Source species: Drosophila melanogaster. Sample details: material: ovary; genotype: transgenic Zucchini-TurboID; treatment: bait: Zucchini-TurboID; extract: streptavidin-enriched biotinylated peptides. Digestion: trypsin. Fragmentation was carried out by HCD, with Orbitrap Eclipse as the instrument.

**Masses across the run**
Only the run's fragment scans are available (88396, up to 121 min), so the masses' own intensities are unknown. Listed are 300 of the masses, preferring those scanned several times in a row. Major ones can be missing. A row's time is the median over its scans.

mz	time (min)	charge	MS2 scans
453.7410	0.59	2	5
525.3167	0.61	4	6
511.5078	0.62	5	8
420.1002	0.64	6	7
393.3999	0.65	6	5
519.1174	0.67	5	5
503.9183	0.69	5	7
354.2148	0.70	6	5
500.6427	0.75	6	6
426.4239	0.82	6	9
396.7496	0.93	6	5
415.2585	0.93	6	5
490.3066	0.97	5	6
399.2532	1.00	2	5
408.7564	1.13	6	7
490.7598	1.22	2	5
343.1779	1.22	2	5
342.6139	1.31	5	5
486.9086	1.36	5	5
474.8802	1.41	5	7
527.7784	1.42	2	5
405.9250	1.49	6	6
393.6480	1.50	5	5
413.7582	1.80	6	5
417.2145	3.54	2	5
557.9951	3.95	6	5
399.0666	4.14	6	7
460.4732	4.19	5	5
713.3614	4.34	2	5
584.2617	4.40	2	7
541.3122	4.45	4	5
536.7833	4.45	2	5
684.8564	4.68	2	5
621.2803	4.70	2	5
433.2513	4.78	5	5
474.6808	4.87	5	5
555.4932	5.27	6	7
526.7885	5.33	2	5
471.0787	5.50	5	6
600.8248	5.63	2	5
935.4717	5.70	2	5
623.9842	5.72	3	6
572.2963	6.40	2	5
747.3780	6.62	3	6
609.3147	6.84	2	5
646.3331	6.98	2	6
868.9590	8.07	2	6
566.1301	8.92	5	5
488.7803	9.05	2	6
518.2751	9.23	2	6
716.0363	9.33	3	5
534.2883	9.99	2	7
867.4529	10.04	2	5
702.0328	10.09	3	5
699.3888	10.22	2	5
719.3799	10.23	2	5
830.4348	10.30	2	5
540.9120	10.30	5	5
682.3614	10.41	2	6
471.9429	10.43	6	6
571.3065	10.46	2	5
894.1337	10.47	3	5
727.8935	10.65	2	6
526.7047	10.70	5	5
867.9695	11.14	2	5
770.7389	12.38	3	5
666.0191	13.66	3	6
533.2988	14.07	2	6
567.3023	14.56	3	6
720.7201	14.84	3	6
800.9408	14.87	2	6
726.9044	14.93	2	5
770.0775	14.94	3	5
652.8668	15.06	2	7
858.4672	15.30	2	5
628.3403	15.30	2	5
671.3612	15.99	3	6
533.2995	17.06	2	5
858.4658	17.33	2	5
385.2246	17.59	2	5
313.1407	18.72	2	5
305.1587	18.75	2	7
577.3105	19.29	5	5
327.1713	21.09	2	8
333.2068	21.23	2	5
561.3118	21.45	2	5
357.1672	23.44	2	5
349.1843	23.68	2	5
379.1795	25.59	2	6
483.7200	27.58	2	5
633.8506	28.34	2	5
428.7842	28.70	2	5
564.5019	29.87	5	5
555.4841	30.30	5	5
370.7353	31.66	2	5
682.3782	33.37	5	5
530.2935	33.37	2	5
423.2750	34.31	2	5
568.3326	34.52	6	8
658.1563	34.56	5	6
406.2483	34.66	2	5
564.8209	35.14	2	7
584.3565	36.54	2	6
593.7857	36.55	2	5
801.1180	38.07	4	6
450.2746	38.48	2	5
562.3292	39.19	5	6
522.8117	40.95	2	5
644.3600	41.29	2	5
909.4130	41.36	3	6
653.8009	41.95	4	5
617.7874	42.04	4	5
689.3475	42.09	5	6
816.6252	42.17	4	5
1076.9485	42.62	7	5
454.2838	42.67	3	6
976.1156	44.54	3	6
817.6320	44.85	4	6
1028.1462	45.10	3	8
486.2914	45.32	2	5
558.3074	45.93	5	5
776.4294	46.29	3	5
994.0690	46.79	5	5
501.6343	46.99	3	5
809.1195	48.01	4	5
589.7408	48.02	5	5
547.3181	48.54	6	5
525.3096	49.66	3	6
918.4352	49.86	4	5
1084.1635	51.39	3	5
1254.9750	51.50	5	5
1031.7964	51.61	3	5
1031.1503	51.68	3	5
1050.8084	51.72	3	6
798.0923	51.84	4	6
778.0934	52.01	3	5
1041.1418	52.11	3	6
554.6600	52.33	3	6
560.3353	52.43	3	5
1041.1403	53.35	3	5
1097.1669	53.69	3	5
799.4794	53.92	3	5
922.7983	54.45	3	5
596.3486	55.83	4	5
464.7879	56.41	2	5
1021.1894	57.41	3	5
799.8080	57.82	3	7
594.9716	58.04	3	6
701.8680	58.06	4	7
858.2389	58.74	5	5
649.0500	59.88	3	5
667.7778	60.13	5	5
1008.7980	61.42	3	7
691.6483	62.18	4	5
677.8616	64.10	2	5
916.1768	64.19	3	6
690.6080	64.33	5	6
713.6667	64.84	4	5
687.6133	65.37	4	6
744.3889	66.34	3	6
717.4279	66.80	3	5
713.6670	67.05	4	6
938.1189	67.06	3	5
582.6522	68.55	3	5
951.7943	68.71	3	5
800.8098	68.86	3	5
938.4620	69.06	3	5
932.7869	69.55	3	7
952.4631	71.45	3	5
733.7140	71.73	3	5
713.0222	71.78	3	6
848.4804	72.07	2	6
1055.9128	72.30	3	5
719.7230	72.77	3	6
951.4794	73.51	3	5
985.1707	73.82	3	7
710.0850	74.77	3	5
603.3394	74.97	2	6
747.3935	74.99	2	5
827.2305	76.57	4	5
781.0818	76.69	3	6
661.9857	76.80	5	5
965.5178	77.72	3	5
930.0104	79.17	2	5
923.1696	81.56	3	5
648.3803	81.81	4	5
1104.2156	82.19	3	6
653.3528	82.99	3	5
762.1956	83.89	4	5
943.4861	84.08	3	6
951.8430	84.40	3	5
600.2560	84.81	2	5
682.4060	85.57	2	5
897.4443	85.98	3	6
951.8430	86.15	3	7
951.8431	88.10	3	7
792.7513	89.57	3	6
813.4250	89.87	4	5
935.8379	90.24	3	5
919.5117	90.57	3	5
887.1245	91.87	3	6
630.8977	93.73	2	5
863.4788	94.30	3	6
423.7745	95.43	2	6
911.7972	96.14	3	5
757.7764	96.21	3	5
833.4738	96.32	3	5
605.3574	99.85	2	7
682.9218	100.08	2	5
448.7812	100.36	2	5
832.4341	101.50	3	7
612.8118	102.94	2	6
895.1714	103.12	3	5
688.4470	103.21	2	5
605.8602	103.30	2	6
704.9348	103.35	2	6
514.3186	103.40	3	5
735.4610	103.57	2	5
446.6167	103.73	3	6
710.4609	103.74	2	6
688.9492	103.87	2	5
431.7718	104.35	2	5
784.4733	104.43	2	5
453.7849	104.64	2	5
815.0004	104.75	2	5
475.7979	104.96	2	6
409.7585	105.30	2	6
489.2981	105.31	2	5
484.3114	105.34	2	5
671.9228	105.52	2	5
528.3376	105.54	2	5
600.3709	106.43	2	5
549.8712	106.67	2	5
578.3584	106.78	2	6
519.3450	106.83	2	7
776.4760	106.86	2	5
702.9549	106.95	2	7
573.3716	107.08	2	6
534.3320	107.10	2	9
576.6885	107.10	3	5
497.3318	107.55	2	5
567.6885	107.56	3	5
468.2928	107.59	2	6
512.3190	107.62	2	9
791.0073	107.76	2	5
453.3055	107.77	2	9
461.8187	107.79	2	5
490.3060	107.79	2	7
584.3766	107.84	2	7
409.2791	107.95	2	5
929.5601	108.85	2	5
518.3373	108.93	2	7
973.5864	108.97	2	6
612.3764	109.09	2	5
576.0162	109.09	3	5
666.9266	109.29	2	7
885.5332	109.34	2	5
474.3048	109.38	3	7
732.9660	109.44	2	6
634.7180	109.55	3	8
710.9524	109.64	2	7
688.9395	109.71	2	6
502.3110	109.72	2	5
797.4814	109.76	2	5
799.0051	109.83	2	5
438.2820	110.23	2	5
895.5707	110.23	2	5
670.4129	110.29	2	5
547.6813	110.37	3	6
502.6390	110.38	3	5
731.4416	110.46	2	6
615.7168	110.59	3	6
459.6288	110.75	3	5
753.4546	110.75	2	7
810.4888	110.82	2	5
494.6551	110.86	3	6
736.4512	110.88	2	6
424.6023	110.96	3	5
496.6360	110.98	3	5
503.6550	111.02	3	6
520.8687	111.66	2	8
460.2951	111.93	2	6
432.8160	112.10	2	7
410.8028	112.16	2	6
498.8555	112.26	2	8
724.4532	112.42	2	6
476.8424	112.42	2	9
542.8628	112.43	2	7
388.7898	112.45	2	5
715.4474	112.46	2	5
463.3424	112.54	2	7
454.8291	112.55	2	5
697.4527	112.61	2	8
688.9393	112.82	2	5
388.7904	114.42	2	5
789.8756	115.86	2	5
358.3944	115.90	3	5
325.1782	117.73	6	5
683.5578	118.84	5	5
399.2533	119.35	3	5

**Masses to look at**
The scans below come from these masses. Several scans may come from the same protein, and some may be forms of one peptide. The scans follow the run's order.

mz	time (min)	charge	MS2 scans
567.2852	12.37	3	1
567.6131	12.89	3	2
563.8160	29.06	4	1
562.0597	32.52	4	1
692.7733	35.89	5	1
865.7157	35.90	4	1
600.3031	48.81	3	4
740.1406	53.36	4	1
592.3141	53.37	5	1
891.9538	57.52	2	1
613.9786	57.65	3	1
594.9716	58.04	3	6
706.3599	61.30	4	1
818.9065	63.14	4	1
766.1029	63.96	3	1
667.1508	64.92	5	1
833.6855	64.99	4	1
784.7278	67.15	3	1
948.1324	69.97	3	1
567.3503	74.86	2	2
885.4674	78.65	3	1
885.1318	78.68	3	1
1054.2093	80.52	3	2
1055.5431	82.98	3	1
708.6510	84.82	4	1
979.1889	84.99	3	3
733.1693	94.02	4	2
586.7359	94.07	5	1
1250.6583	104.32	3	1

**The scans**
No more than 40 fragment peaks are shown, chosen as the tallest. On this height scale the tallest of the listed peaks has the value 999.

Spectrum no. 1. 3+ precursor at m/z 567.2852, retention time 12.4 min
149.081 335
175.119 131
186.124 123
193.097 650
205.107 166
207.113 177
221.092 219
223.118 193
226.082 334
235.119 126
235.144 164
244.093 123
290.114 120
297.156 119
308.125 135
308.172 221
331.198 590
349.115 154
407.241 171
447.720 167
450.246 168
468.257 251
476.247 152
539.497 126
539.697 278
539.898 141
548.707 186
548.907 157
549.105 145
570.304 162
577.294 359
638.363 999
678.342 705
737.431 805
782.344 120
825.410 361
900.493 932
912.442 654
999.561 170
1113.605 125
Ranking:
- ENANGTNVYVGIHPSK, 99%
Source protein: GEO07453p1 (RpL26, Q9VVU2)
Peaks accounted for:
226.08	b2-H2O
235.12	int HP
244.09	b2
308.17	int GIH
331.20	y3
407.24	int VGIH
450.25	y4-H2O
468.26	y4
476.25	int NVYV
638.36	y6
737.43	y7
782.34	b8-H2O
900.49	y8
999.56	y9
1113.61	y10

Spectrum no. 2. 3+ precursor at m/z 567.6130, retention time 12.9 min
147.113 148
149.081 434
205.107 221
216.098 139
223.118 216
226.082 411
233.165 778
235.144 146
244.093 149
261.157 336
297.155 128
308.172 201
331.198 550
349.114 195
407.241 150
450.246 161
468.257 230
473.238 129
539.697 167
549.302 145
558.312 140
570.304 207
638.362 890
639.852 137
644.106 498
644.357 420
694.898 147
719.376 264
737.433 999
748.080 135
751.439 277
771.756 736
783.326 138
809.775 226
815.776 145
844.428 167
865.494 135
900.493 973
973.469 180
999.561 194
Against scan 1, the neutral mass is about 0.98 Da heavier. Recurring here: scan 1's b2, y3, y4, y6, y7, y8 and y9.
Ranking:
- ENAN[+0.9840]GTNVYVGIHPSK, 85%
- ENANGTN[+0.9840]VYVGIHPSK, 10%
The fragments leave the site open.
Source protein: GEO07453p1 (RpL26, Q9VVU2)
Peaks accounted for, assuming the first:
147.11	y1
216.10	a2
226.08	b2-H2O
244.09	b2
308.17	int GIH
331.20	y3
407.24	int VGIH
450.25	y4-H2O
468.26	y4
638.36	y6
737.43	y7
783.33	b8-H2O
900.49	y8
999.56	y9

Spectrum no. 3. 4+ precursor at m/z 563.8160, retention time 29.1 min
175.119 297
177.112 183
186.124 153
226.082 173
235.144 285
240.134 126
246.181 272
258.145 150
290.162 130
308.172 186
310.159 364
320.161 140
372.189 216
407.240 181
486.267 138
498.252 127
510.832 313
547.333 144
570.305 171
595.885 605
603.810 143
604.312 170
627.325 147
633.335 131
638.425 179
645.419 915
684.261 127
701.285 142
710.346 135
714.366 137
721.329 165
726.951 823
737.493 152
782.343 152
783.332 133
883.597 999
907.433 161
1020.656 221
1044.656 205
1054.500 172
Ranking:
- ENANGTNVYVGIHPSKVLIVK, 90%
Source protein: GEO07453p1 (RpL26, Q9VVU2)
Peaks accounted for:
226.08	b2-H2O
246.18	y2
308.17	int GIH
320.16	int YVG
372.19	int GTNV
407.24	int VGIH
510.83	y9²⁺
595.89	y11²⁺
638.43	int PSKVLI
645.42	y12²⁺
684.26	b7-NH3
701.29	b7
726.95	y13²⁺
782.34	b8-H2O
783.33	b8-NH3
883.60	y8
1020.66	y9

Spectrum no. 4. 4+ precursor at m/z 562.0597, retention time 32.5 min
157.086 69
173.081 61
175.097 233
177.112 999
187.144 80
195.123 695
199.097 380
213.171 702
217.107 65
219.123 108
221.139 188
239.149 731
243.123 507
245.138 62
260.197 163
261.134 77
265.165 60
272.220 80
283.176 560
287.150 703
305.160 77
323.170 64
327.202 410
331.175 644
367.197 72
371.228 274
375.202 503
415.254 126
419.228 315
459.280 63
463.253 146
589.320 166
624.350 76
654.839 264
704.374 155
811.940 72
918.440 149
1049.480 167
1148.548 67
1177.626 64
Ranking:
- KFGYKTLVMGASFRNVGEIK, 90%
Source protein: Probable transaldolase (Taldo, Q9W1G0)
Peaks accounted for:
195.12	y3²⁺
260.20	y2
371.23	y3-H2O
589.32	y11²⁺
624.35	b5
654.84	y12²⁺
704.37	y13²⁺
1177.63	y11

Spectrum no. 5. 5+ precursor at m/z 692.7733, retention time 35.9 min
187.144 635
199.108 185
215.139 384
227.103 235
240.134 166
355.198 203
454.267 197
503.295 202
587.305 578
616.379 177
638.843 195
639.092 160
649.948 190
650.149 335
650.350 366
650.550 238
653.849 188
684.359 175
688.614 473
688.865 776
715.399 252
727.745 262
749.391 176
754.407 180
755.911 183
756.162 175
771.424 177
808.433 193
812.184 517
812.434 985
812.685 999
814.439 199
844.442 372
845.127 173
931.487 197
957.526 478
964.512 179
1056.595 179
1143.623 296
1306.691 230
Ranking:
- LTPEKVEMATLQRVDNKTVYSVLEKPDVEK, 90%
Source protein: Proteasome subunit alpha type-4 (Prosalpha3, P18053)
Peaks accounted for:
187.14	a2
215.14	b2
355.20	int PEK
454.27	int PEKV
587.31	y5
649.95	y28⁵⁺
650.15	y28⁵⁺ 13C
650.35	y28⁵⁺ 13C2
650.55	y28⁵⁺ 13C3
653.85	y11²⁺
715.40	y6
844.44	y7
931.49	y24³⁺
957.53	y8
964.51	y25³⁺
1056.60	y9
1143.62	y10
1306.69	y11

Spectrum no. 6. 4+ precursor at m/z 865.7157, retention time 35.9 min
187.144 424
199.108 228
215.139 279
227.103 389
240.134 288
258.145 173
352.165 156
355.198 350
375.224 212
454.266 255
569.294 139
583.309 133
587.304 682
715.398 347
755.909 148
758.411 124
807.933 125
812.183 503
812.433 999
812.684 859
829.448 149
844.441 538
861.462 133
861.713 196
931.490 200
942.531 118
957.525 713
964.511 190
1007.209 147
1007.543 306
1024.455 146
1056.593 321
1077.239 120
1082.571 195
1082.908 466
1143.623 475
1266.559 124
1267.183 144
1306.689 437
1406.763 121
The same neutral mass as scan 5, in a different charge state and at about the same time. Recurring here: scan 5's y6, y7, y8, y9, y10, y11, y24³⁺ and y25³⁺.
Ranking:
- LTPEKVEMATLQRVDNKTVYSVLEKPDVEK, 90%
Source protein: Proteasome subunit alpha type-4 (Prosalpha3, P18053)
Peaks accounted for:
187.14	a2
199.11	int TP
215.14	b2
227.10	int PE
258.15	y2-H2O
355.20	int PEK
375.22	y3
454.27	int PEKV
569.29	y5-H2O
583.31	int PEKVE
587.30	y5
715.40	y6
812.18	y28⁴⁺
812.43	y28⁴⁺ 13C
812.68	y28⁴⁺ 13C2
844.44	y7
861.46	precursor-NH3⁴⁺
861.71	precursor-NH3⁴⁺ 13C
931.49	y24³⁺
957.53	y8
964.51	y25³⁺
1007.21	y26³⁺
1007.54	y26³⁺ 13C
1056.59	y9
1082.57	y28³⁺
1082.91	y28³⁺ 13C
1143.62	y10
1306.69	y11

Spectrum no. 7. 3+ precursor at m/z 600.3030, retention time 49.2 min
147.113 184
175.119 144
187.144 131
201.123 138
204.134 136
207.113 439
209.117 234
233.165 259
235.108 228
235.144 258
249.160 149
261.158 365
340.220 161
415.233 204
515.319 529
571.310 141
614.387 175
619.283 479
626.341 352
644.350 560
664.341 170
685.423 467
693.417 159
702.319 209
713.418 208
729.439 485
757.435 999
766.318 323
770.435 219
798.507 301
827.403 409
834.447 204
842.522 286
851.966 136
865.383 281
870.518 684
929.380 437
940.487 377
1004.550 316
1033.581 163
Ranking:
- RPFGVSLLYM[+15.9949]GWDNK, 99%
Source protein: Proteasome subunit alpha type-4 (Prosalpha3, P18053)
Peaks accounted for:
147.11	y1
261.16	y2
619.28	y5
626.34	b6-H2O
644.35	b6
702.32	y6-CH4SO
729.44	a7
757.44	b7
766.32	y6
842.52	a8
865.38	y7-CH4SO
870.52	b8
929.38	y7
1033.58	b9

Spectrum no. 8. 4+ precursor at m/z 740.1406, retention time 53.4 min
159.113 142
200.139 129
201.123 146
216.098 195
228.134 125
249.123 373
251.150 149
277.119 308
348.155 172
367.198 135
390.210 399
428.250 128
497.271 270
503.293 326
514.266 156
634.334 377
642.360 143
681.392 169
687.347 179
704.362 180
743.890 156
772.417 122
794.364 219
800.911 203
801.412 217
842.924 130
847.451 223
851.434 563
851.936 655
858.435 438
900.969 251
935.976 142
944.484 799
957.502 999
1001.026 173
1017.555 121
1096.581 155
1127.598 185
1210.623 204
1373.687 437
Ranking:
- FEALKDPGVISVTNIYNYYKKFGYK, 99%
Source protein: Probable transaldolase (Taldo, Q9W1G0)
Peaks accounted for:
200.14	int NI-CO
201.12	int IS
216.10	int TN
228.13	int NI
249.12	a2
277.12	b2
348.16	b3
367.20	y3
428.25	int ALKD
514.27	y4
642.36	y5
687.35	y10²⁺
704.36	b6
743.89	y11²⁺
800.91	y12²⁺
801.41	b7
842.92	y13-NH3²⁺
851.43	y13²⁺
851.94	y13²⁺ 13C
858.44	b8
900.97	y14²⁺
935.98	y15-NH3²⁺
944.48	y15²⁺
957.50	b9
1001.03	y16²⁺
1096.58	y8
1127.60	y19²⁺
1210.62	y9
1373.69	y10

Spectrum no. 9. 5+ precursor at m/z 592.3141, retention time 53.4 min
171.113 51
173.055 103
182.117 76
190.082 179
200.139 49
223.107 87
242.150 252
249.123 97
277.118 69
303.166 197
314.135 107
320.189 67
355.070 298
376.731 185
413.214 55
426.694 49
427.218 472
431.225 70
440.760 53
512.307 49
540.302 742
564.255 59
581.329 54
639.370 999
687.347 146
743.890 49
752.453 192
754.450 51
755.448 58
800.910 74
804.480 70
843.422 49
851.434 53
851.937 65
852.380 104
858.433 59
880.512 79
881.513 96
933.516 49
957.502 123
Same neutral mass as scan 8, at another charge and at about the same time. Shared peaks include that scan's b2, b8, b9, y10²⁺, y11²⁺, y12²⁺ and y13²⁺.
Ranking:
- FEALKDPGVISVTNIYNYYKKFGYK, 90%
Source protein: Probable transaldolase (Taldo, Q9W1G0)
Peaks accounted for:
249.12	a2
277.12	b2
687.35	y10²⁺
743.89	y11²⁺
800.91	y12²⁺
851.43	y13²⁺
851.94	y13²⁺ 13C
858.43	b8
933.52	y7
957.50	b9

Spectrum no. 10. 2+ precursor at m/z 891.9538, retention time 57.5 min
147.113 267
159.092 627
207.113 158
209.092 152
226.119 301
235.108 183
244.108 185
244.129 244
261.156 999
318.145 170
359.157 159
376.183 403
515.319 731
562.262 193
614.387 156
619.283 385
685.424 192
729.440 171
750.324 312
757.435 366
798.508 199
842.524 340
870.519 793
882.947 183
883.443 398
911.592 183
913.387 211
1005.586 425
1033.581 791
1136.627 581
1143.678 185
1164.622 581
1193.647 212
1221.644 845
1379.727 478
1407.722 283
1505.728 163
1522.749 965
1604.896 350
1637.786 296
Compared with scan 7, the neutral mass is about 15.99 Da lighter. Recurring here: that scan's b7, b8, b9, y1, y2 and y5. Moved by the same mass: scan 7's y6 to 750.32, y7 to 913.39.
Ranking:
- RPFGVSLLYMGWDNK, 99%
Source protein: Proteasome subunit alpha type-4 (Prosalpha3, P18053)
Peaks accounted for:
147.11	y1
159.09	imm. W
244.11	int GW
244.13	y2-NH3
261.16	y2
359.16	y3-NH3
376.18	y3
562.26	y4
619.28	y5
729.44	a7
750.32	y6
757.44	b7
842.52	a8
870.52	b8
882.95	precursor-H2O²⁺
883.44	precursor-NH3²⁺
913.39	y7
1005.59	a9
1033.58	b9
1136.63	a10
1164.62	b10
1193.65	a11
1221.64	b11
1379.73	a12
1407.72	b12
1505.73	b13-NH3
1522.75	b13
Further peaks fit a co-eluting peptide: AYFTSATMIIAVPTGIK/2 at m/z 892.49, with b2 235.11, y5 515.32, y6 614.39, y7 685.42, y8 798.51, y9 911.59, y11 1143.68

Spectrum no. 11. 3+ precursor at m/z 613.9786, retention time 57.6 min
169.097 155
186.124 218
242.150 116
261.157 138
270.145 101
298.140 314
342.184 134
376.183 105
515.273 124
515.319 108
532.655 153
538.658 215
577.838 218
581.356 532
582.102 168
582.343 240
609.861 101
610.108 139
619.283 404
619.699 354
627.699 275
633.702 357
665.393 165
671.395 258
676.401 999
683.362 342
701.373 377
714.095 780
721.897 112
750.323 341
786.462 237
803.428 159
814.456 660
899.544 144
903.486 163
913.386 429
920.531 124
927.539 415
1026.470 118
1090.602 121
Compared with scan 10, this peptide measures about 57.02 Da heavier. The peaks in common include that scan's y2, y3, y5, y6 and y7. Moved by the same mass: that scan's b7 to 814.46, b8 to 927.54, b9 to 1090.60.
Ranking:
- [+57.0215]-RPFGVSLLYMGWDNK, 60%
Source protein: Proteasome subunit alpha type-4 (Prosalpha3, P18053), if the peptide is right
Peaks accounted for:
261.16	y2
342.18	b6-H2O²⁺
376.18	y3
515.27	b4
619.28	y5
683.36	b6-H2O
701.37	b6
750.32	y6
786.46	a7
814.46	b7
899.54	a8
913.39	y7
927.54	b8
1026.47	y8
1090.60	b9

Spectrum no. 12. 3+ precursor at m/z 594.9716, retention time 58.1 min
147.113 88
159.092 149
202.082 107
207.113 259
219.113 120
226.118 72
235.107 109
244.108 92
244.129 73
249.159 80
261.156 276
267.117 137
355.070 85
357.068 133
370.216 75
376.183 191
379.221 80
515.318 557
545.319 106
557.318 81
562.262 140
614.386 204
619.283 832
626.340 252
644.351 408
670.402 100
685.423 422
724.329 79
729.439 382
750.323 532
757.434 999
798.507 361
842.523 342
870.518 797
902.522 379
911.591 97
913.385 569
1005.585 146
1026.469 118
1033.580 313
The same neutral mass as scan 10, in a different charge state. Recurring here: scan 10's b9, y1, y2, y3, y4, y5, y6 and y7.
Ranking:
- RPFGVSLLYMGWDNK, 99%
Source protein: Proteasome subunit alpha type-4 (Prosalpha3, P18053)
Peaks accounted for:
147.11	y1
159.09	imm. W
244.11	int GW
244.13	y2-NH3
261.16	y2
370.22	b7-H2O²⁺
376.18	y3
379.22	b7²⁺
557.32	b5
562.26	y4
619.28	y5
626.34	b6-H2O
644.35	b6
729.44	a7
750.32	y6
757.43	b7
842.52	a8
870.52	b8
913.39	y7
1005.59	a9
1026.47	y8
1033.58	b9

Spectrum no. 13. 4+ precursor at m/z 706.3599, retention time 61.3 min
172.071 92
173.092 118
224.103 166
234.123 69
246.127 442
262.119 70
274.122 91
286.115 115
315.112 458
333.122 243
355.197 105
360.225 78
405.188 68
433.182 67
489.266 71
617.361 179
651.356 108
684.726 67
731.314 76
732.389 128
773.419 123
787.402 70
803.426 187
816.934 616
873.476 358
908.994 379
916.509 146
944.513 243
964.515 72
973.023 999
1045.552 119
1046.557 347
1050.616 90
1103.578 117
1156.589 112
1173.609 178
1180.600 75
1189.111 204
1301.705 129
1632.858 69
Ranking:
- ATC[+57.0215]IGNNFGAAISMLKQELADKENVK, 99%
Source protein: Proteasome subunit alpha type-4 (Prosalpha3, P18053)
Peaks accounted for:
172.07	int GN
173.09	b2
234.12	int NF-CO
246.13	int C[+57.0215]I-CO
262.12	int NF
274.12	int C[+57.0215]I
286.12	int GNN
315.11	b3-H2O
333.12	b3
360.23	y3
433.18	int GNNF
489.27	y4
617.36	y5
651.36	y11²⁺
731.31	b7
732.39	y6
773.42	y13²⁺
803.43	y7
816.93	y14²⁺
873.48	y15²⁺
908.99	y16²⁺
916.51	y8
944.51	y17²⁺
964.52	y18-NH3²⁺
973.02	y18²⁺
1045.55	y9
1046.56	y19²⁺
1103.58	y20²⁺
1156.59	y10-NH3
1173.61	y10
1180.60	y22-NH3²⁺
1189.11	y22²⁺
1301.71	y11
1632.86	y14

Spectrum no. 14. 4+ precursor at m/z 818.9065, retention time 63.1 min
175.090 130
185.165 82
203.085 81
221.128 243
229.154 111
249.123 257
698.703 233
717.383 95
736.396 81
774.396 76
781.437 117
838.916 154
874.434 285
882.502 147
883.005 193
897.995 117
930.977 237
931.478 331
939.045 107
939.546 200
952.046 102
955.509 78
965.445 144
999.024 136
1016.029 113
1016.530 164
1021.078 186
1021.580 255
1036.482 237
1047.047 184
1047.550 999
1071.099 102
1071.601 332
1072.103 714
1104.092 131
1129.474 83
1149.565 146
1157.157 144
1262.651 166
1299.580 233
Ranking:
- AMEAISHAGTC[+57.0215]LGILAEDGILLAAEC[+57.0215]RSTNK, 90%
Source protein: Proteasome subunit alpha type-4 (Prosalpha3, P18053)
Peaks accounted for:
175.09	a2
203.09	b2
774.40	y14²⁺
838.92	y15²⁺
874.43	y16²⁺
930.98	y17²⁺
931.48	y17²⁺ 13C
965.45	y8
1016.03	y19²⁺
1016.53	y19²⁺ 13C
1036.48	y9
1129.47	b11
1149.57	y10
1262.65	y11
1299.58	b13

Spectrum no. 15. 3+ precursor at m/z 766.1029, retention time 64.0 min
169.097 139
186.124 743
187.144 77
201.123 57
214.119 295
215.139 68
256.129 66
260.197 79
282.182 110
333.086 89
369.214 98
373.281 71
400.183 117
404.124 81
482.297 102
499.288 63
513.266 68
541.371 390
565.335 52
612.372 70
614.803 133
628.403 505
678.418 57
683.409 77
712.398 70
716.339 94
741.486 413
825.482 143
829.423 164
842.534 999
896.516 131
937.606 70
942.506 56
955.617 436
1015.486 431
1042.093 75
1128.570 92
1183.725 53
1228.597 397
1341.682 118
Ranking:
- NVGEIKALAGC[+57.0215]DLLTISPALLK, 99%
Source protein: Probable transaldolase (Taldo, Q9W1G0)
Peaks accounted for:
169.10	int PA
186.12	a2
187.14	y3²⁺
201.12	int IS
214.12	b2
215.14	int LT
256.13	int SPA
260.20	y2
282.18	int PAL
333.09	int GC[+57.0215]D
369.21	int ISPA
373.28	y3
400.18	b4
404.12	int AGC[+57.0215]D
513.27	b5
541.37	y5
614.80	b12²⁺
628.40	y6
712.40	b7
741.49	y7
825.48	b8
842.53	y8
896.52	b9
937.61	y9-H2O
955.62	y9
1042.09	y20²⁺
1183.73	y11
1228.60	b12
1341.68	b13

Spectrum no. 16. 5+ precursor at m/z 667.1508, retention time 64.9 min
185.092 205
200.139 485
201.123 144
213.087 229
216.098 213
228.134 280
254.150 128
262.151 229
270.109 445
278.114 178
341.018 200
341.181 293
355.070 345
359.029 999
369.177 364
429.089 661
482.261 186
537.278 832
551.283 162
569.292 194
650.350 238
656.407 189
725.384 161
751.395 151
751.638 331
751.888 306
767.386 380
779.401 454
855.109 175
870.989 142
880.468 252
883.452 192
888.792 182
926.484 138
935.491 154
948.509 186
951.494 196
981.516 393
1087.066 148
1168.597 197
Ranking:
- DPGVISVTNIYNYYKKFGYKTLVMGASFR, 99%
Source protein: Probable transaldolase (Taldo, Q9W1G0)
Peaks accounted for:
185.09	a2
200.14	int NI-CO
201.12	int IS
213.09	b2
216.10	int TN
228.13	int NI
254.15	int PGV
270.11	b3
278.11	int YN
341.18	a4
369.18	b4
482.26	b5
537.28	y5
551.28	b6-H2O
569.29	b6
650.35	b7-H2O
751.40	b8-H2O
767.39	y7
779.40	y19³⁺
855.11	y21³⁺
880.47	y8
883.45	b9
948.51	y16²⁺
951.49	b25³⁺
981.52	y9
1087.07	y18²⁺
1168.60	y19²⁺

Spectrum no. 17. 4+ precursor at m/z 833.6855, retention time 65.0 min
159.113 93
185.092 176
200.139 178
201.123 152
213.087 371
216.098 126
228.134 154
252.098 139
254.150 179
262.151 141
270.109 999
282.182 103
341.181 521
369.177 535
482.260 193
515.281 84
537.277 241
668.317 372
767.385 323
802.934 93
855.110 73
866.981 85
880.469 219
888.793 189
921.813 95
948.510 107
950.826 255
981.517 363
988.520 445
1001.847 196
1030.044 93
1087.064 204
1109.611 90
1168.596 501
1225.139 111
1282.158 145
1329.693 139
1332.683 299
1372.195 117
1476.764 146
Same neutral mass as scan 16, in a different charge state and at about the same time. Shared peaks include that scan's y5, y7, y8, y9, y16²⁺, y18²⁺, y19²⁺ and y21³⁺.
Ranking:
- DPGVISVTNIYNYYKKFGYKTLVMGASFR, 99%
Source protein: Probable transaldolase (Taldo, Q9W1G0)
Peaks accounted for:
185.09	a2
200.14	int NI-CO
201.12	int IS
213.09	b2
216.10	int TN
228.13	int NI
252.10	b3-H2O
254.15	int PGV
270.11	b3
341.18	a4
369.18	b4
482.26	b5
537.28	y5
668.32	y6
767.39	y7
802.93	y14²⁺
855.11	y21³⁺
866.98	y15²⁺
880.47	y8
921.81	y23³⁺
948.51	y16²⁺
950.83	y24³⁺
981.52	y9
988.52	y25³⁺
1030.04	y17²⁺
1087.06	y18²⁺
1109.61	y10
1168.60	y19²⁺
1225.14	y20²⁺
1282.16	y21²⁺
1329.69	y12
1476.76	y13

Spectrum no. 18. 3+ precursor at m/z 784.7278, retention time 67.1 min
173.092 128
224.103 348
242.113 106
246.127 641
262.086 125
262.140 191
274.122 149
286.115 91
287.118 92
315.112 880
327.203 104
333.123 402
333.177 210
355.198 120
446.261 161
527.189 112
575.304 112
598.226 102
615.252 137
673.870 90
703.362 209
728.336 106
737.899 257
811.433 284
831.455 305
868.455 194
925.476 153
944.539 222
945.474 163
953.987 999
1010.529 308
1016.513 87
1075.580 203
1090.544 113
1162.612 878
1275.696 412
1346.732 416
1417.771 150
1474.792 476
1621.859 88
Compared with scan 13, this peptide measures about 470.25 Da lighter. Shared peaks include that scan's b2 and b3. Shifted by that mass: that scan's y6 to 262.14 (y2 here), y7 to 333.18 (y3 here), y8 to 446.26 (y4 here), y9 to 575.30 (y5 here), y10 to 703.36 (y6 here).
Ranking:
- ATC[+57.0215]IGNNFGAAISMLKQELADK, 99%
Source protein: Proteasome subunit alpha type-4 (Prosalpha3, P18053)
Peaks accounted for:
173.09	b2
246.13	int C[+57.0215]I-CO
262.09	int TC[+57.0215]
262.14	y2
274.12	int C[+57.0215]I
286.12	int GNN
315.11	b3-H2O
333.12	b3
333.18	y3
446.26	y4
575.30	y5
673.87	y12²⁺
703.36	y6
737.90	y14²⁺
811.43	y15²⁺
831.46	y7
868.46	y16²⁺
925.48	y17²⁺
944.54	y8
945.47	y18-NH3²⁺
953.99	y18²⁺
1010.53	y19²⁺
1075.58	y9
1090.54	y20²⁺
1162.61	y10
1275.70	y11
1346.73	y12
1417.77	y13
1474.79	y14
1621.86	y15

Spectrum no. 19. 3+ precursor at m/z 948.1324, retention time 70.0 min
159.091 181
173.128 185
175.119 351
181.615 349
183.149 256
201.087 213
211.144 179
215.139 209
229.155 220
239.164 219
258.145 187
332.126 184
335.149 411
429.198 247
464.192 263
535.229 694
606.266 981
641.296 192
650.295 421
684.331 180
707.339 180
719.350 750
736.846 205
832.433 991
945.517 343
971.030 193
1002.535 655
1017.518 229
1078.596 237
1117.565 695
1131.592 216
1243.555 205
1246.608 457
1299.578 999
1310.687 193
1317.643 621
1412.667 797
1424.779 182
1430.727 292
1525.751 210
Relative to scan 14, this peptide measures about 430.22 Da lighter. The peaks in common include that scan's b13. Shifted by that mass: scan 14's y8 to 535.23 (y4 here), y9 to 606.27 (y5 here), y10 to 719.35 (y6 here), y11 to 832.43 (y7 here).
Ranking:
- AMEAISHAGTC[+57.0215]LGILAEDGILLAAEC[+57.0215]R, 98%
Source protein: Proteasome subunit alpha type-4 (Prosalpha3, P18053)
Peaks accounted for:
175.12	y1
201.09	int EA
332.13	b3
335.15	y2
429.20	int LAED
464.19	y3
535.23	y4
606.27	y5
650.30	b13²⁺
719.35	y6
832.43	y7
945.52	y8
1002.54	y9
1117.57	y10
1246.61	y11
1299.58	b13
1317.64	y12
1412.67	b14
1430.73	y13
1525.75	b15

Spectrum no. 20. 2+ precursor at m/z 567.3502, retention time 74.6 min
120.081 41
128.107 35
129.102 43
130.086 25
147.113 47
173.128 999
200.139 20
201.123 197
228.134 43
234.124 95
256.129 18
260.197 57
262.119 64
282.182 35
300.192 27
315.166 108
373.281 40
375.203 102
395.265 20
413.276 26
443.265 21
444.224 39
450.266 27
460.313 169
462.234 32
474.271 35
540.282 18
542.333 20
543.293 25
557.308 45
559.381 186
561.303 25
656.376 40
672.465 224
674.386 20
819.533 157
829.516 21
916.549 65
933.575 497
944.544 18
Ranking:
- SLLFLSNVIK, 50%
Source protein: Kinesin-like kinetochore motor protein CENP-meta (cmet, Q9NCG0), if the peptide is right
Peaks accounted for:
120.08	imm. F
129.10	y1-H2O
130.09	y1-NH3
147.11	y1
173.13	a2
201.12	b2
260.20	y2
315.17	int LSN
443.27	b4-H2O
462.23	int FLSN
542.33	y5-H2O
916.55	y8-NH3
933.58	y8

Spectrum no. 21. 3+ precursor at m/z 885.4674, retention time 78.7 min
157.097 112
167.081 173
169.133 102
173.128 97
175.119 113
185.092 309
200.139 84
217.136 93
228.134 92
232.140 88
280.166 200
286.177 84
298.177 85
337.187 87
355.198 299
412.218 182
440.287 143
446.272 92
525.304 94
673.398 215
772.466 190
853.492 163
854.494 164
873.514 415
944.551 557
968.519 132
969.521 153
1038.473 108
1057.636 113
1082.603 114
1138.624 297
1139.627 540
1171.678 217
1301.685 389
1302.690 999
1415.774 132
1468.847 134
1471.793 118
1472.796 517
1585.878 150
Ranking:
- LMATTFQNMFPSINLATVNIGTIR via the M+1 peak, 90%
Source protein: Protein Peter pan (ppan, Q9VDE5)
Peaks accounted for:
175.12	y1
217.14	a2
280.17	int PSI-H2O
286.18	int LAT
298.18	int PSI
412.22	int PSIN
446.27	y4
525.30	int PSINL
673.40	y6
772.47	y7
873.51	y8
944.55	y9
1038.47	b9
1057.64	y10
1171.68	y11
1468.85	y14

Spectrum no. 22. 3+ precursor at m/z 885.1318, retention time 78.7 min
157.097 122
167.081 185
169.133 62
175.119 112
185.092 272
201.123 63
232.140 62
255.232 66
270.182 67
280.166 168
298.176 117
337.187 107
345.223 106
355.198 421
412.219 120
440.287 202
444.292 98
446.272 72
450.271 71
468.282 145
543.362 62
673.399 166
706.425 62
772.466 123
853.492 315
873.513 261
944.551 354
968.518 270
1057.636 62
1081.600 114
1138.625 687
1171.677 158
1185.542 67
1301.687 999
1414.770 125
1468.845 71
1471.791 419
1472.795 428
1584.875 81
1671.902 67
Ranking:
- LMATTFQNMFPSINLATVNIGTIR, 90%
Source protein: Protein Peter pan (ppan, Q9VDE5)
Peaks accounted for:
175.12	y1
446.27	y4
673.40	y6
772.47	y7
873.51	y8
944.55	y9
1057.64	y10
1171.68	y11
1185.54	b10
1468.85	y14

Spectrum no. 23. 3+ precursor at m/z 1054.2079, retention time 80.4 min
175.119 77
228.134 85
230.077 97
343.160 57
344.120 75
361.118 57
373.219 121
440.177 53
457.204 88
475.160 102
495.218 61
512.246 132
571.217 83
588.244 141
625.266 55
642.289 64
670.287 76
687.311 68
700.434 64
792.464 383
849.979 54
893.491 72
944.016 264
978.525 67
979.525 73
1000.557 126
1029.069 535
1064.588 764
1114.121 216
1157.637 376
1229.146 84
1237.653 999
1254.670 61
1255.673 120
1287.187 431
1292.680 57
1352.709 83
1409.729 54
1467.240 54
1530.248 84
Ranking:
- LNDNMVC[+57.0215]SVAGITSDANVLTSELRLIAQR, 99%
Source protein: Proteasome subunit alpha type-4 (Prosalpha3, P18053)
Peaks accounted for:
175.12	y1
228.13	b2
230.08	int ND
343.16	b3
344.12	int NDN
361.12	int DNM
440.18	b4-NH3
457.20	b4
475.16	int NDNM
571.22	b5-NH3
588.24	b5
670.29	b6-NH3
687.31	b6
792.46	y14²⁺
849.98	y15²⁺
893.49	y16²⁺
944.02	y17²⁺
1000.56	y18²⁺
1029.07	y19²⁺
1064.59	y20²⁺
1114.12	y21²⁺
1157.64	y22²⁺
1229.15	y23-NH3²⁺
1237.65	y23²⁺
1287.19	y24²⁺
1352.71	y25²⁺
1409.73	y26²⁺
1467.24	y27²⁺

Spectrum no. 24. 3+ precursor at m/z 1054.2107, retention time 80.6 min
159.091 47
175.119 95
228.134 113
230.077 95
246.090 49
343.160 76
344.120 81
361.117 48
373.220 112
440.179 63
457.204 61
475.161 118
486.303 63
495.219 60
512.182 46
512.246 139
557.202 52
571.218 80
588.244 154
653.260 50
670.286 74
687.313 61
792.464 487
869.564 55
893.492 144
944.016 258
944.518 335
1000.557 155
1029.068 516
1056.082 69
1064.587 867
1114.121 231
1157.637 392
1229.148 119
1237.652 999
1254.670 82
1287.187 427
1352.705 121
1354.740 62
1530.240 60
The same precursor as scan 23 and at about the same time. Recurring here: that scan's y18²⁺, y19²⁺, y20²⁺, y21²⁺, y22²⁺, y23²⁺, y24²⁺ and y25²⁺.
Ranking:
- LNDNMVC[+57.0215]SVAGITSDANVLTSELRLIAQR, 99%
Source protein: Proteasome subunit alpha type-4 (Prosalpha3, P18053)
Peaks accounted for:
175.12	y1
228.13	b2
230.08	int ND
246.09	int NM
343.16	b3
344.12	int NDN
361.12	int DNM
440.18	b4-NH3
457.20	b4
475.16	int NDNM
571.22	b5-NH3
588.24	b5
670.29	b6-NH3
687.31	b6
792.46	y14²⁺
869.56	y7
893.49	y16²⁺
944.02	y17²⁺
944.52	y17²⁺ 13C
1000.56	y18²⁺
1029.07	y19²⁺
1056.08	y20-NH3²⁺
1064.59	y20²⁺
1114.12	y21²⁺
1157.64	y22²⁺
1229.15	y23-NH3²⁺
1237.65	y23²⁺
1287.19	y24²⁺
1352.71	y25²⁺

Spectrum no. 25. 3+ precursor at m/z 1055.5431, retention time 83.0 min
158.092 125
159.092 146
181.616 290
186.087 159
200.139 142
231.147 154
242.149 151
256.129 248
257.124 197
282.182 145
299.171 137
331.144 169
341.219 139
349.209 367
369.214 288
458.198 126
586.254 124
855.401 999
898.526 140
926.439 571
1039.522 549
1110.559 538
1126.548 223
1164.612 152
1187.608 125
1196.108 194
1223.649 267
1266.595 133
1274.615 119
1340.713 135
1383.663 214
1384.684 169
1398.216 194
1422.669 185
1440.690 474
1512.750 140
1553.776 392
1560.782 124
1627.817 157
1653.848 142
Ranking:
- SNQQQLANNLAKMAVLGC[+57.0215]IALAGYSMELR, 90%
Source protein: Receptor mediated endocytosis 8, isoform A (Rme-8, A1Z7S0)
Peaks accounted for:
158.09	y1-NH3
186.09	int AN
200.14	int AK
242.15	int QL
257.12	int QQ
299.17	int LAN
331.14	int LGC[+57.0215]
341.22	int AVLG
458.20	b4
586.25	b5
855.40	y7
926.44	y8
1039.52	y9
1110.56	y10
1223.65	y11
1383.66	y12
1422.67	y13-H2O
1440.69	y13
1512.75	b14
1553.78	y14

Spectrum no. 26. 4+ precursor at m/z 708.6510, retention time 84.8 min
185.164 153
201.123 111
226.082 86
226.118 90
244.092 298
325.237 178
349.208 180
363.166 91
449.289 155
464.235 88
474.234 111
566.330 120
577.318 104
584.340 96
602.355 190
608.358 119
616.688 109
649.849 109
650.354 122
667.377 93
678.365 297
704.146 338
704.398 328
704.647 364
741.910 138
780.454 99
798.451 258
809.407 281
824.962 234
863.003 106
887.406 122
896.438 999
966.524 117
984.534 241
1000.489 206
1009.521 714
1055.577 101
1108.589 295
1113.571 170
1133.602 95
Ranking:
- ENVKLTLADAKDLAIKVLSMTLDTTK, 99%
Source protein: Proteasome subunit alpha type-4 (Prosalpha3, P18053)
Peaks accounted for:
201.12	int LS
226.08	b2-H2O
244.09	b2
349.21	y3
464.24	y4
566.33	b5-H2O
577.32	y5
584.34	b5
608.36	b17³⁺
616.69	y17³⁺
649.85	b12²⁺
650.35	b12²⁺ 13C
667.38	b6-H2O
678.37	y6
704.15	precursor-H2O⁴⁺
704.40	precursor-NH3⁴⁺
704.65	precursor-NH3⁴⁺ 13C
741.91	b14²⁺
780.45	b7-H2O
798.45	b15²⁺
809.41	y7
824.96	y15²⁺
896.44	y8
966.52	b9-H2O
984.53	b9
1009.52	y9
1055.58	b10
1108.59	y10

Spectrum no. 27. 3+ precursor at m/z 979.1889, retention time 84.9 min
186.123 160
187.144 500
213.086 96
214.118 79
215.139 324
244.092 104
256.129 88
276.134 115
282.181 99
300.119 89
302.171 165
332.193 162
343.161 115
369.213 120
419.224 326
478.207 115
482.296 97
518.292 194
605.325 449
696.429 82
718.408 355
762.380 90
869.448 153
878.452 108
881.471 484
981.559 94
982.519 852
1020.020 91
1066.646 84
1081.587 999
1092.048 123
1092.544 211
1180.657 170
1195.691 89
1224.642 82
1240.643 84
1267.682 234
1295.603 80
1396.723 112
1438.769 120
Ranking:
- TISPALLKELENETESVVTYLSVSNAK, 99%
Source protein: Probable transaldolase (Taldo, Q9W1G0)
Peaks accounted for:
187.14	a2
215.14	b2
244.09	int EN
256.13	int SPA
282.18	int PAL
302.17	b3
332.19	y3
369.21	int ISPA
419.22	y4
518.29	y5
605.33	y6
696.43	b7
718.41	y7
869.45	b16-H2O²⁺
878.45	b16²⁺
881.47	y8
982.52	y9
1066.65	b10
1081.59	y10
1180.66	y11
1195.69	b11
1224.64	y22-H2O²⁺
1267.68	y12
1396.72	y13
1438.77	b13

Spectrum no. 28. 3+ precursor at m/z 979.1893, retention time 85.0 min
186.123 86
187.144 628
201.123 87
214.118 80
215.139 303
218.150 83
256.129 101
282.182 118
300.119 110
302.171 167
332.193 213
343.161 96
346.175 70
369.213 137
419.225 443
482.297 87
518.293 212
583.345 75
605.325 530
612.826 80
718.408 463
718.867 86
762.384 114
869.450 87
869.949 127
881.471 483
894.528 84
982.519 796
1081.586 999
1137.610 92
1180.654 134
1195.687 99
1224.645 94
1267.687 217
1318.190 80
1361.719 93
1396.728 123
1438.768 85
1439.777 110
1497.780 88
Same precursor as scan 27 and at about the same time. The peaks in common include scan 27's y6, y7, y8, y9, y10, y11, y12 and y13.
Ranking:
- TISPALLKELENETESVVTYLSVSNAK, 99%
Source protein: Probable transaldolase (Taldo, Q9W1G0)
Peaks accounted for:
187.14	a2
201.12	y2-NH3
215.14	b2
218.15	y2
256.13	int SPA
282.18	int PAL
302.17	b3
332.19	y3
369.21	int ISPA
419.23	y4
518.29	y5
583.35	b6
605.33	y6
718.41	y7
869.45	b16-H2O²⁺
869.95	b16-H2O²⁺ 13C
881.47	y8
982.52	y9
1081.59	y10
1180.65	y11
1195.69	b11
1224.65	y22-H2O²⁺
1267.69	y12
1396.73	y13
1438.77	b13
1439.78	b13 13C
1497.78	y14

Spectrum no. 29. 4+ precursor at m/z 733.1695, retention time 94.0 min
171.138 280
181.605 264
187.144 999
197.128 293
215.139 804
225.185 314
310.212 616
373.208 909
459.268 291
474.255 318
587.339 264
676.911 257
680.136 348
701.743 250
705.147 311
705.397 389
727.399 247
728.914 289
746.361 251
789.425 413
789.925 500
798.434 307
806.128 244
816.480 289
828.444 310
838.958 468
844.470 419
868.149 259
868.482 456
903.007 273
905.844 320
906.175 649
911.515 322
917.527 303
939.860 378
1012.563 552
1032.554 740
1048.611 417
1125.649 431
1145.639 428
Ranking:
- LTLADAKDLAIKVLSMTLDTTKLTPEK, 99%
Source protein: Proteasome subunit alpha type-4 (Prosalpha3, P18053)
Peaks accounted for:
187.14	a2
197.13	b2-H2O
215.14	b2
310.21	b3-H2O
373.21	y3
459.27	y8²⁺
474.26	y4
587.34	y5
676.91	b13²⁺
705.40	b20³⁺
728.91	precursor-NH3⁴⁺
789.43	y14²⁺
789.93	y14²⁺ 13C
806.13	y22³⁺
816.48	y7
828.44	b8
838.96	y15²⁺
844.47	y23³⁺
868.15	y24³⁺
868.48	y24³⁺ 13C
903.01	y16²⁺
905.84	y25³⁺
906.18	y25³⁺ 13C
917.53	y8
1012.56	b10
1032.55	y9
1125.65	b11
1145.64	y10

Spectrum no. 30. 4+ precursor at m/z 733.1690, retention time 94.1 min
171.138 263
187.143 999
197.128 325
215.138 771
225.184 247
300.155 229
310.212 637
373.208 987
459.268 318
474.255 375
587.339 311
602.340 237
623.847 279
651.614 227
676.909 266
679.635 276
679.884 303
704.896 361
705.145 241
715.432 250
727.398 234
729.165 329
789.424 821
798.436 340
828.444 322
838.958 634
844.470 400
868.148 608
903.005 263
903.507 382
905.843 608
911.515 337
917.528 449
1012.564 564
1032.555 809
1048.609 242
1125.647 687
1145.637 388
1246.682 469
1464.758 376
The same precursor as scan 29 and at about the same time. Shared peaks include scan 29's y9, y10, y14²⁺, y15²⁺, y16²⁺, y23³⁺, y24³⁺ and y25³⁺.
Ranking:
- LTLADAKDLAIKVLSMTLDTTKLTPEK, 99%
Source protein: Proteasome subunit alpha type-4 (Prosalpha3, P18053)
Peaks accounted for:
187.14	a2
197.13	b2-H2O
215.14	b2
300.16	int LAD
310.21	b3-H2O
373.21	y3
459.27	y8²⁺
474.26	y4
587.34	y5
602.34	y16³⁺
623.85	y11²⁺
676.91	b13²⁺
679.64	y25⁴⁺
679.88	y25⁴⁺ 13C
704.90	y26⁴⁺
705.15	y26⁴⁺ 13C
715.43	y6
789.42	y14²⁺
828.44	b8
838.96	y15²⁺
844.47	y23³⁺
868.15	y24³⁺
903.01	y16²⁺
903.51	y16²⁺ 13C
905.84	y25³⁺
917.53	y8
1012.56	b10
1032.56	y9
1125.65	b11
1145.64	y10
1246.68	y11
1464.76	y13

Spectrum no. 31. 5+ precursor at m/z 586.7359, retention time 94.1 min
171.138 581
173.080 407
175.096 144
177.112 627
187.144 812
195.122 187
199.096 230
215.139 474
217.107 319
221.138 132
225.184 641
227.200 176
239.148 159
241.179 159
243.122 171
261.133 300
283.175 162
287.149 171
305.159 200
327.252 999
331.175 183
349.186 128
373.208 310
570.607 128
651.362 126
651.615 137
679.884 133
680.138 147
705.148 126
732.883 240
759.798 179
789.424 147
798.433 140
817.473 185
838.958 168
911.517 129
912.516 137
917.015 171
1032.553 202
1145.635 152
The same neutral mass as scan 30, in a different charge state and at about the same time. The peaks in common include that scan's b2, y3, y9, y10, y14²⁺ and y15²⁺.
Ranking:
- LTLADAKDLAIKVLSMTLDTTKLTPEK, 90%
Source protein: Proteasome subunit alpha type-4 (Prosalpha3, P18053)
Peaks accounted for:
187.14	a2
215.14	b2
239.15	y6³⁺
373.21	y3
732.88	y13²⁺
789.42	y14²⁺
838.96	y15²⁺
1032.55	y9
1145.64	y10

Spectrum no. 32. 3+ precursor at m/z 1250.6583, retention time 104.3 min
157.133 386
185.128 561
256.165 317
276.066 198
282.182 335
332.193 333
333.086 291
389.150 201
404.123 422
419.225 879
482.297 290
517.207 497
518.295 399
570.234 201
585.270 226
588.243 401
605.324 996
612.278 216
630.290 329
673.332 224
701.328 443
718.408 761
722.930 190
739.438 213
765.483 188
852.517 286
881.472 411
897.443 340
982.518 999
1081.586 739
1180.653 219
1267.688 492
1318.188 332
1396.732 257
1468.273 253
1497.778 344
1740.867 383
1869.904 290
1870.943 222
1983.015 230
Ranking:
- ALAGC[+57.0215]DLLTISPALLKELENETESVVTYLSVSNAK via the M+1 peak, 99%
Source protein: Probable transaldolase (Taldo, Q9W1G0)
Peaks accounted for:
157.13	a2
185.13	b2
256.17	b3
276.07	int C[+57.0215]D
282.18	int PAL
332.19	y3
333.09	int GC[+57.0215]D
389.15	int C[+57.0215]DL
404.12	int AGC[+57.0215]D
419.23	y4
518.30	y5
570.23	b6-H2O
588.24	b6
605.32	y6
673.33	a7
701.33	b7
718.41	y7
881.47	y8
897.44	b9-H2O
982.52	y9
1081.59	y10
1180.65	y11
1267.69	y12
1468.27	y27²⁺
1497.78	y14
1740.87	y16
1869.90	y17

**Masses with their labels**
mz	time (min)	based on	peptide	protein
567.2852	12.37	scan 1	ENANGTNVYVGIHPSK	RpL26
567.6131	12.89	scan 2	ENAN[+0.9840]GTNVYVGIHPSK (site uncertain)	RpL26
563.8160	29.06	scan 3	ENANGTNVYVGIHPSKVLIVK	RpL26
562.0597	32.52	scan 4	KFGYKTLVMGASFRNVGEIK	Taldo
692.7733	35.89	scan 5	LTPEKVEMATLQRVDNKTVYSVLEKPDVEK	Prosalpha3
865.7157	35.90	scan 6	LTPEKVEMATLQRVDNKTVYSVLEKPDVEK	Prosalpha3
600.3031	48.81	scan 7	RPFGVSLLYM[+15.9949]GWDNK	Prosalpha3
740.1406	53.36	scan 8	FEALKDPGVISVTNIYNYYKKFGYK	Taldo
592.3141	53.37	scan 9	FEALKDPGVISVTNIYNYYKKFGYK	Taldo
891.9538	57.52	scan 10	RPFGVSLLYMGWDNK	Prosalpha3
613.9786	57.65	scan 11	[+57.0215]-RPFGVSLLYMGWDNK (uncertain)	Prosalpha3, if the peptide is right
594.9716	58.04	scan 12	RPFGVSLLYMGWDNK	Prosalpha3
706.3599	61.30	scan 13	ATC[+57.0215]IGNNFGAAISMLKQELADKENVK	Prosalpha3
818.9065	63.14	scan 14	AMEAISHAGTC[+57.0215]LGILAEDGILLAAEC[+57.0215]RSTNK	Prosalpha3
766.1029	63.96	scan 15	NVGEIKALAGC[+57.0215]DLLTISPALLK	Taldo
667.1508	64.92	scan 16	DPGVISVTNIYNYYKKFGYKTLVMGASFR	Taldo
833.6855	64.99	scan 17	DPGVISVTNIYNYYKKFGYKTLVMGASFR	Taldo
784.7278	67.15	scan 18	ATC[+57.0215]IGNNFGAAISMLKQELADK	Prosalpha3
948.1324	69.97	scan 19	AMEAISHAGTC[+57.0215]LGILAEDGILLAAEC[+57.0215]R	Prosalpha3
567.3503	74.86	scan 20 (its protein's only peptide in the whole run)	SLLFLSNVIK (only a guess)	cmet, if the peptide is right (rests on one peptide)
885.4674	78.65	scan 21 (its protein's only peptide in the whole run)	LMATTFQNMFPSINLATVNIGTIR via the M+1 peak	ppan (rests on one peptide)
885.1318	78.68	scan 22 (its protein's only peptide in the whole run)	LMATTFQNMFPSINLATVNIGTIR	ppan (rests on one peptide)
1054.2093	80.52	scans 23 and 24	LNDNMVC[+57.0215]SVAGITSDANVLTSELRLIAQR	Prosalpha3
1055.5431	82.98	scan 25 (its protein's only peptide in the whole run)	SNQQQLANNLAKMAVLGC[+57.0215]IALAGYSMELR	Rme-8 (rests on one peptide)
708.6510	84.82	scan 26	ENVKLTLADAKDLAIKVLSMTLDTTK	Prosalpha3
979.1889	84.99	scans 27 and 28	TISPALLKELENETESVVTYLSVSNAK	Taldo
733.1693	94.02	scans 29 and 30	LTLADAKDLAIKVLSMTLDTTKLTPEK	Prosalpha3
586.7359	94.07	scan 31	LTLADAKDLAIKVLSMTLDTTKLTPEK	Prosalpha3
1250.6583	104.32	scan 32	ALAGC[+57.0215]DLLTISPALLKELENETESVVTYLSVSNAK via the M+1 peak	Taldo

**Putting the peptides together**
- Scans 1, 2 and 3: 2 peptides of GEO07453p1 (RpL26, Q9VVU2). These scans cover residues 88-108 of its 149 residues.
- Scans 4, 8, 9, 15, 16, 17, 27, 28 and 32: 6 peptides of Probable transaldolase (Taldo, Q9W1G0). These scans cover residues 206-280 of its 331 residues.
- Scans 5, 6, 7, 10, 12, 13, 14, 18, 19, 23, 24, 26, 29, 30 and 31: 9 peptides of Proteasome subunit alpha type-4 (Prosalpha3, P18053). These scans cover residues 24-54, 68-96, 128-142 and 161-238 of its 264 residues. Scan 11 may belong here too.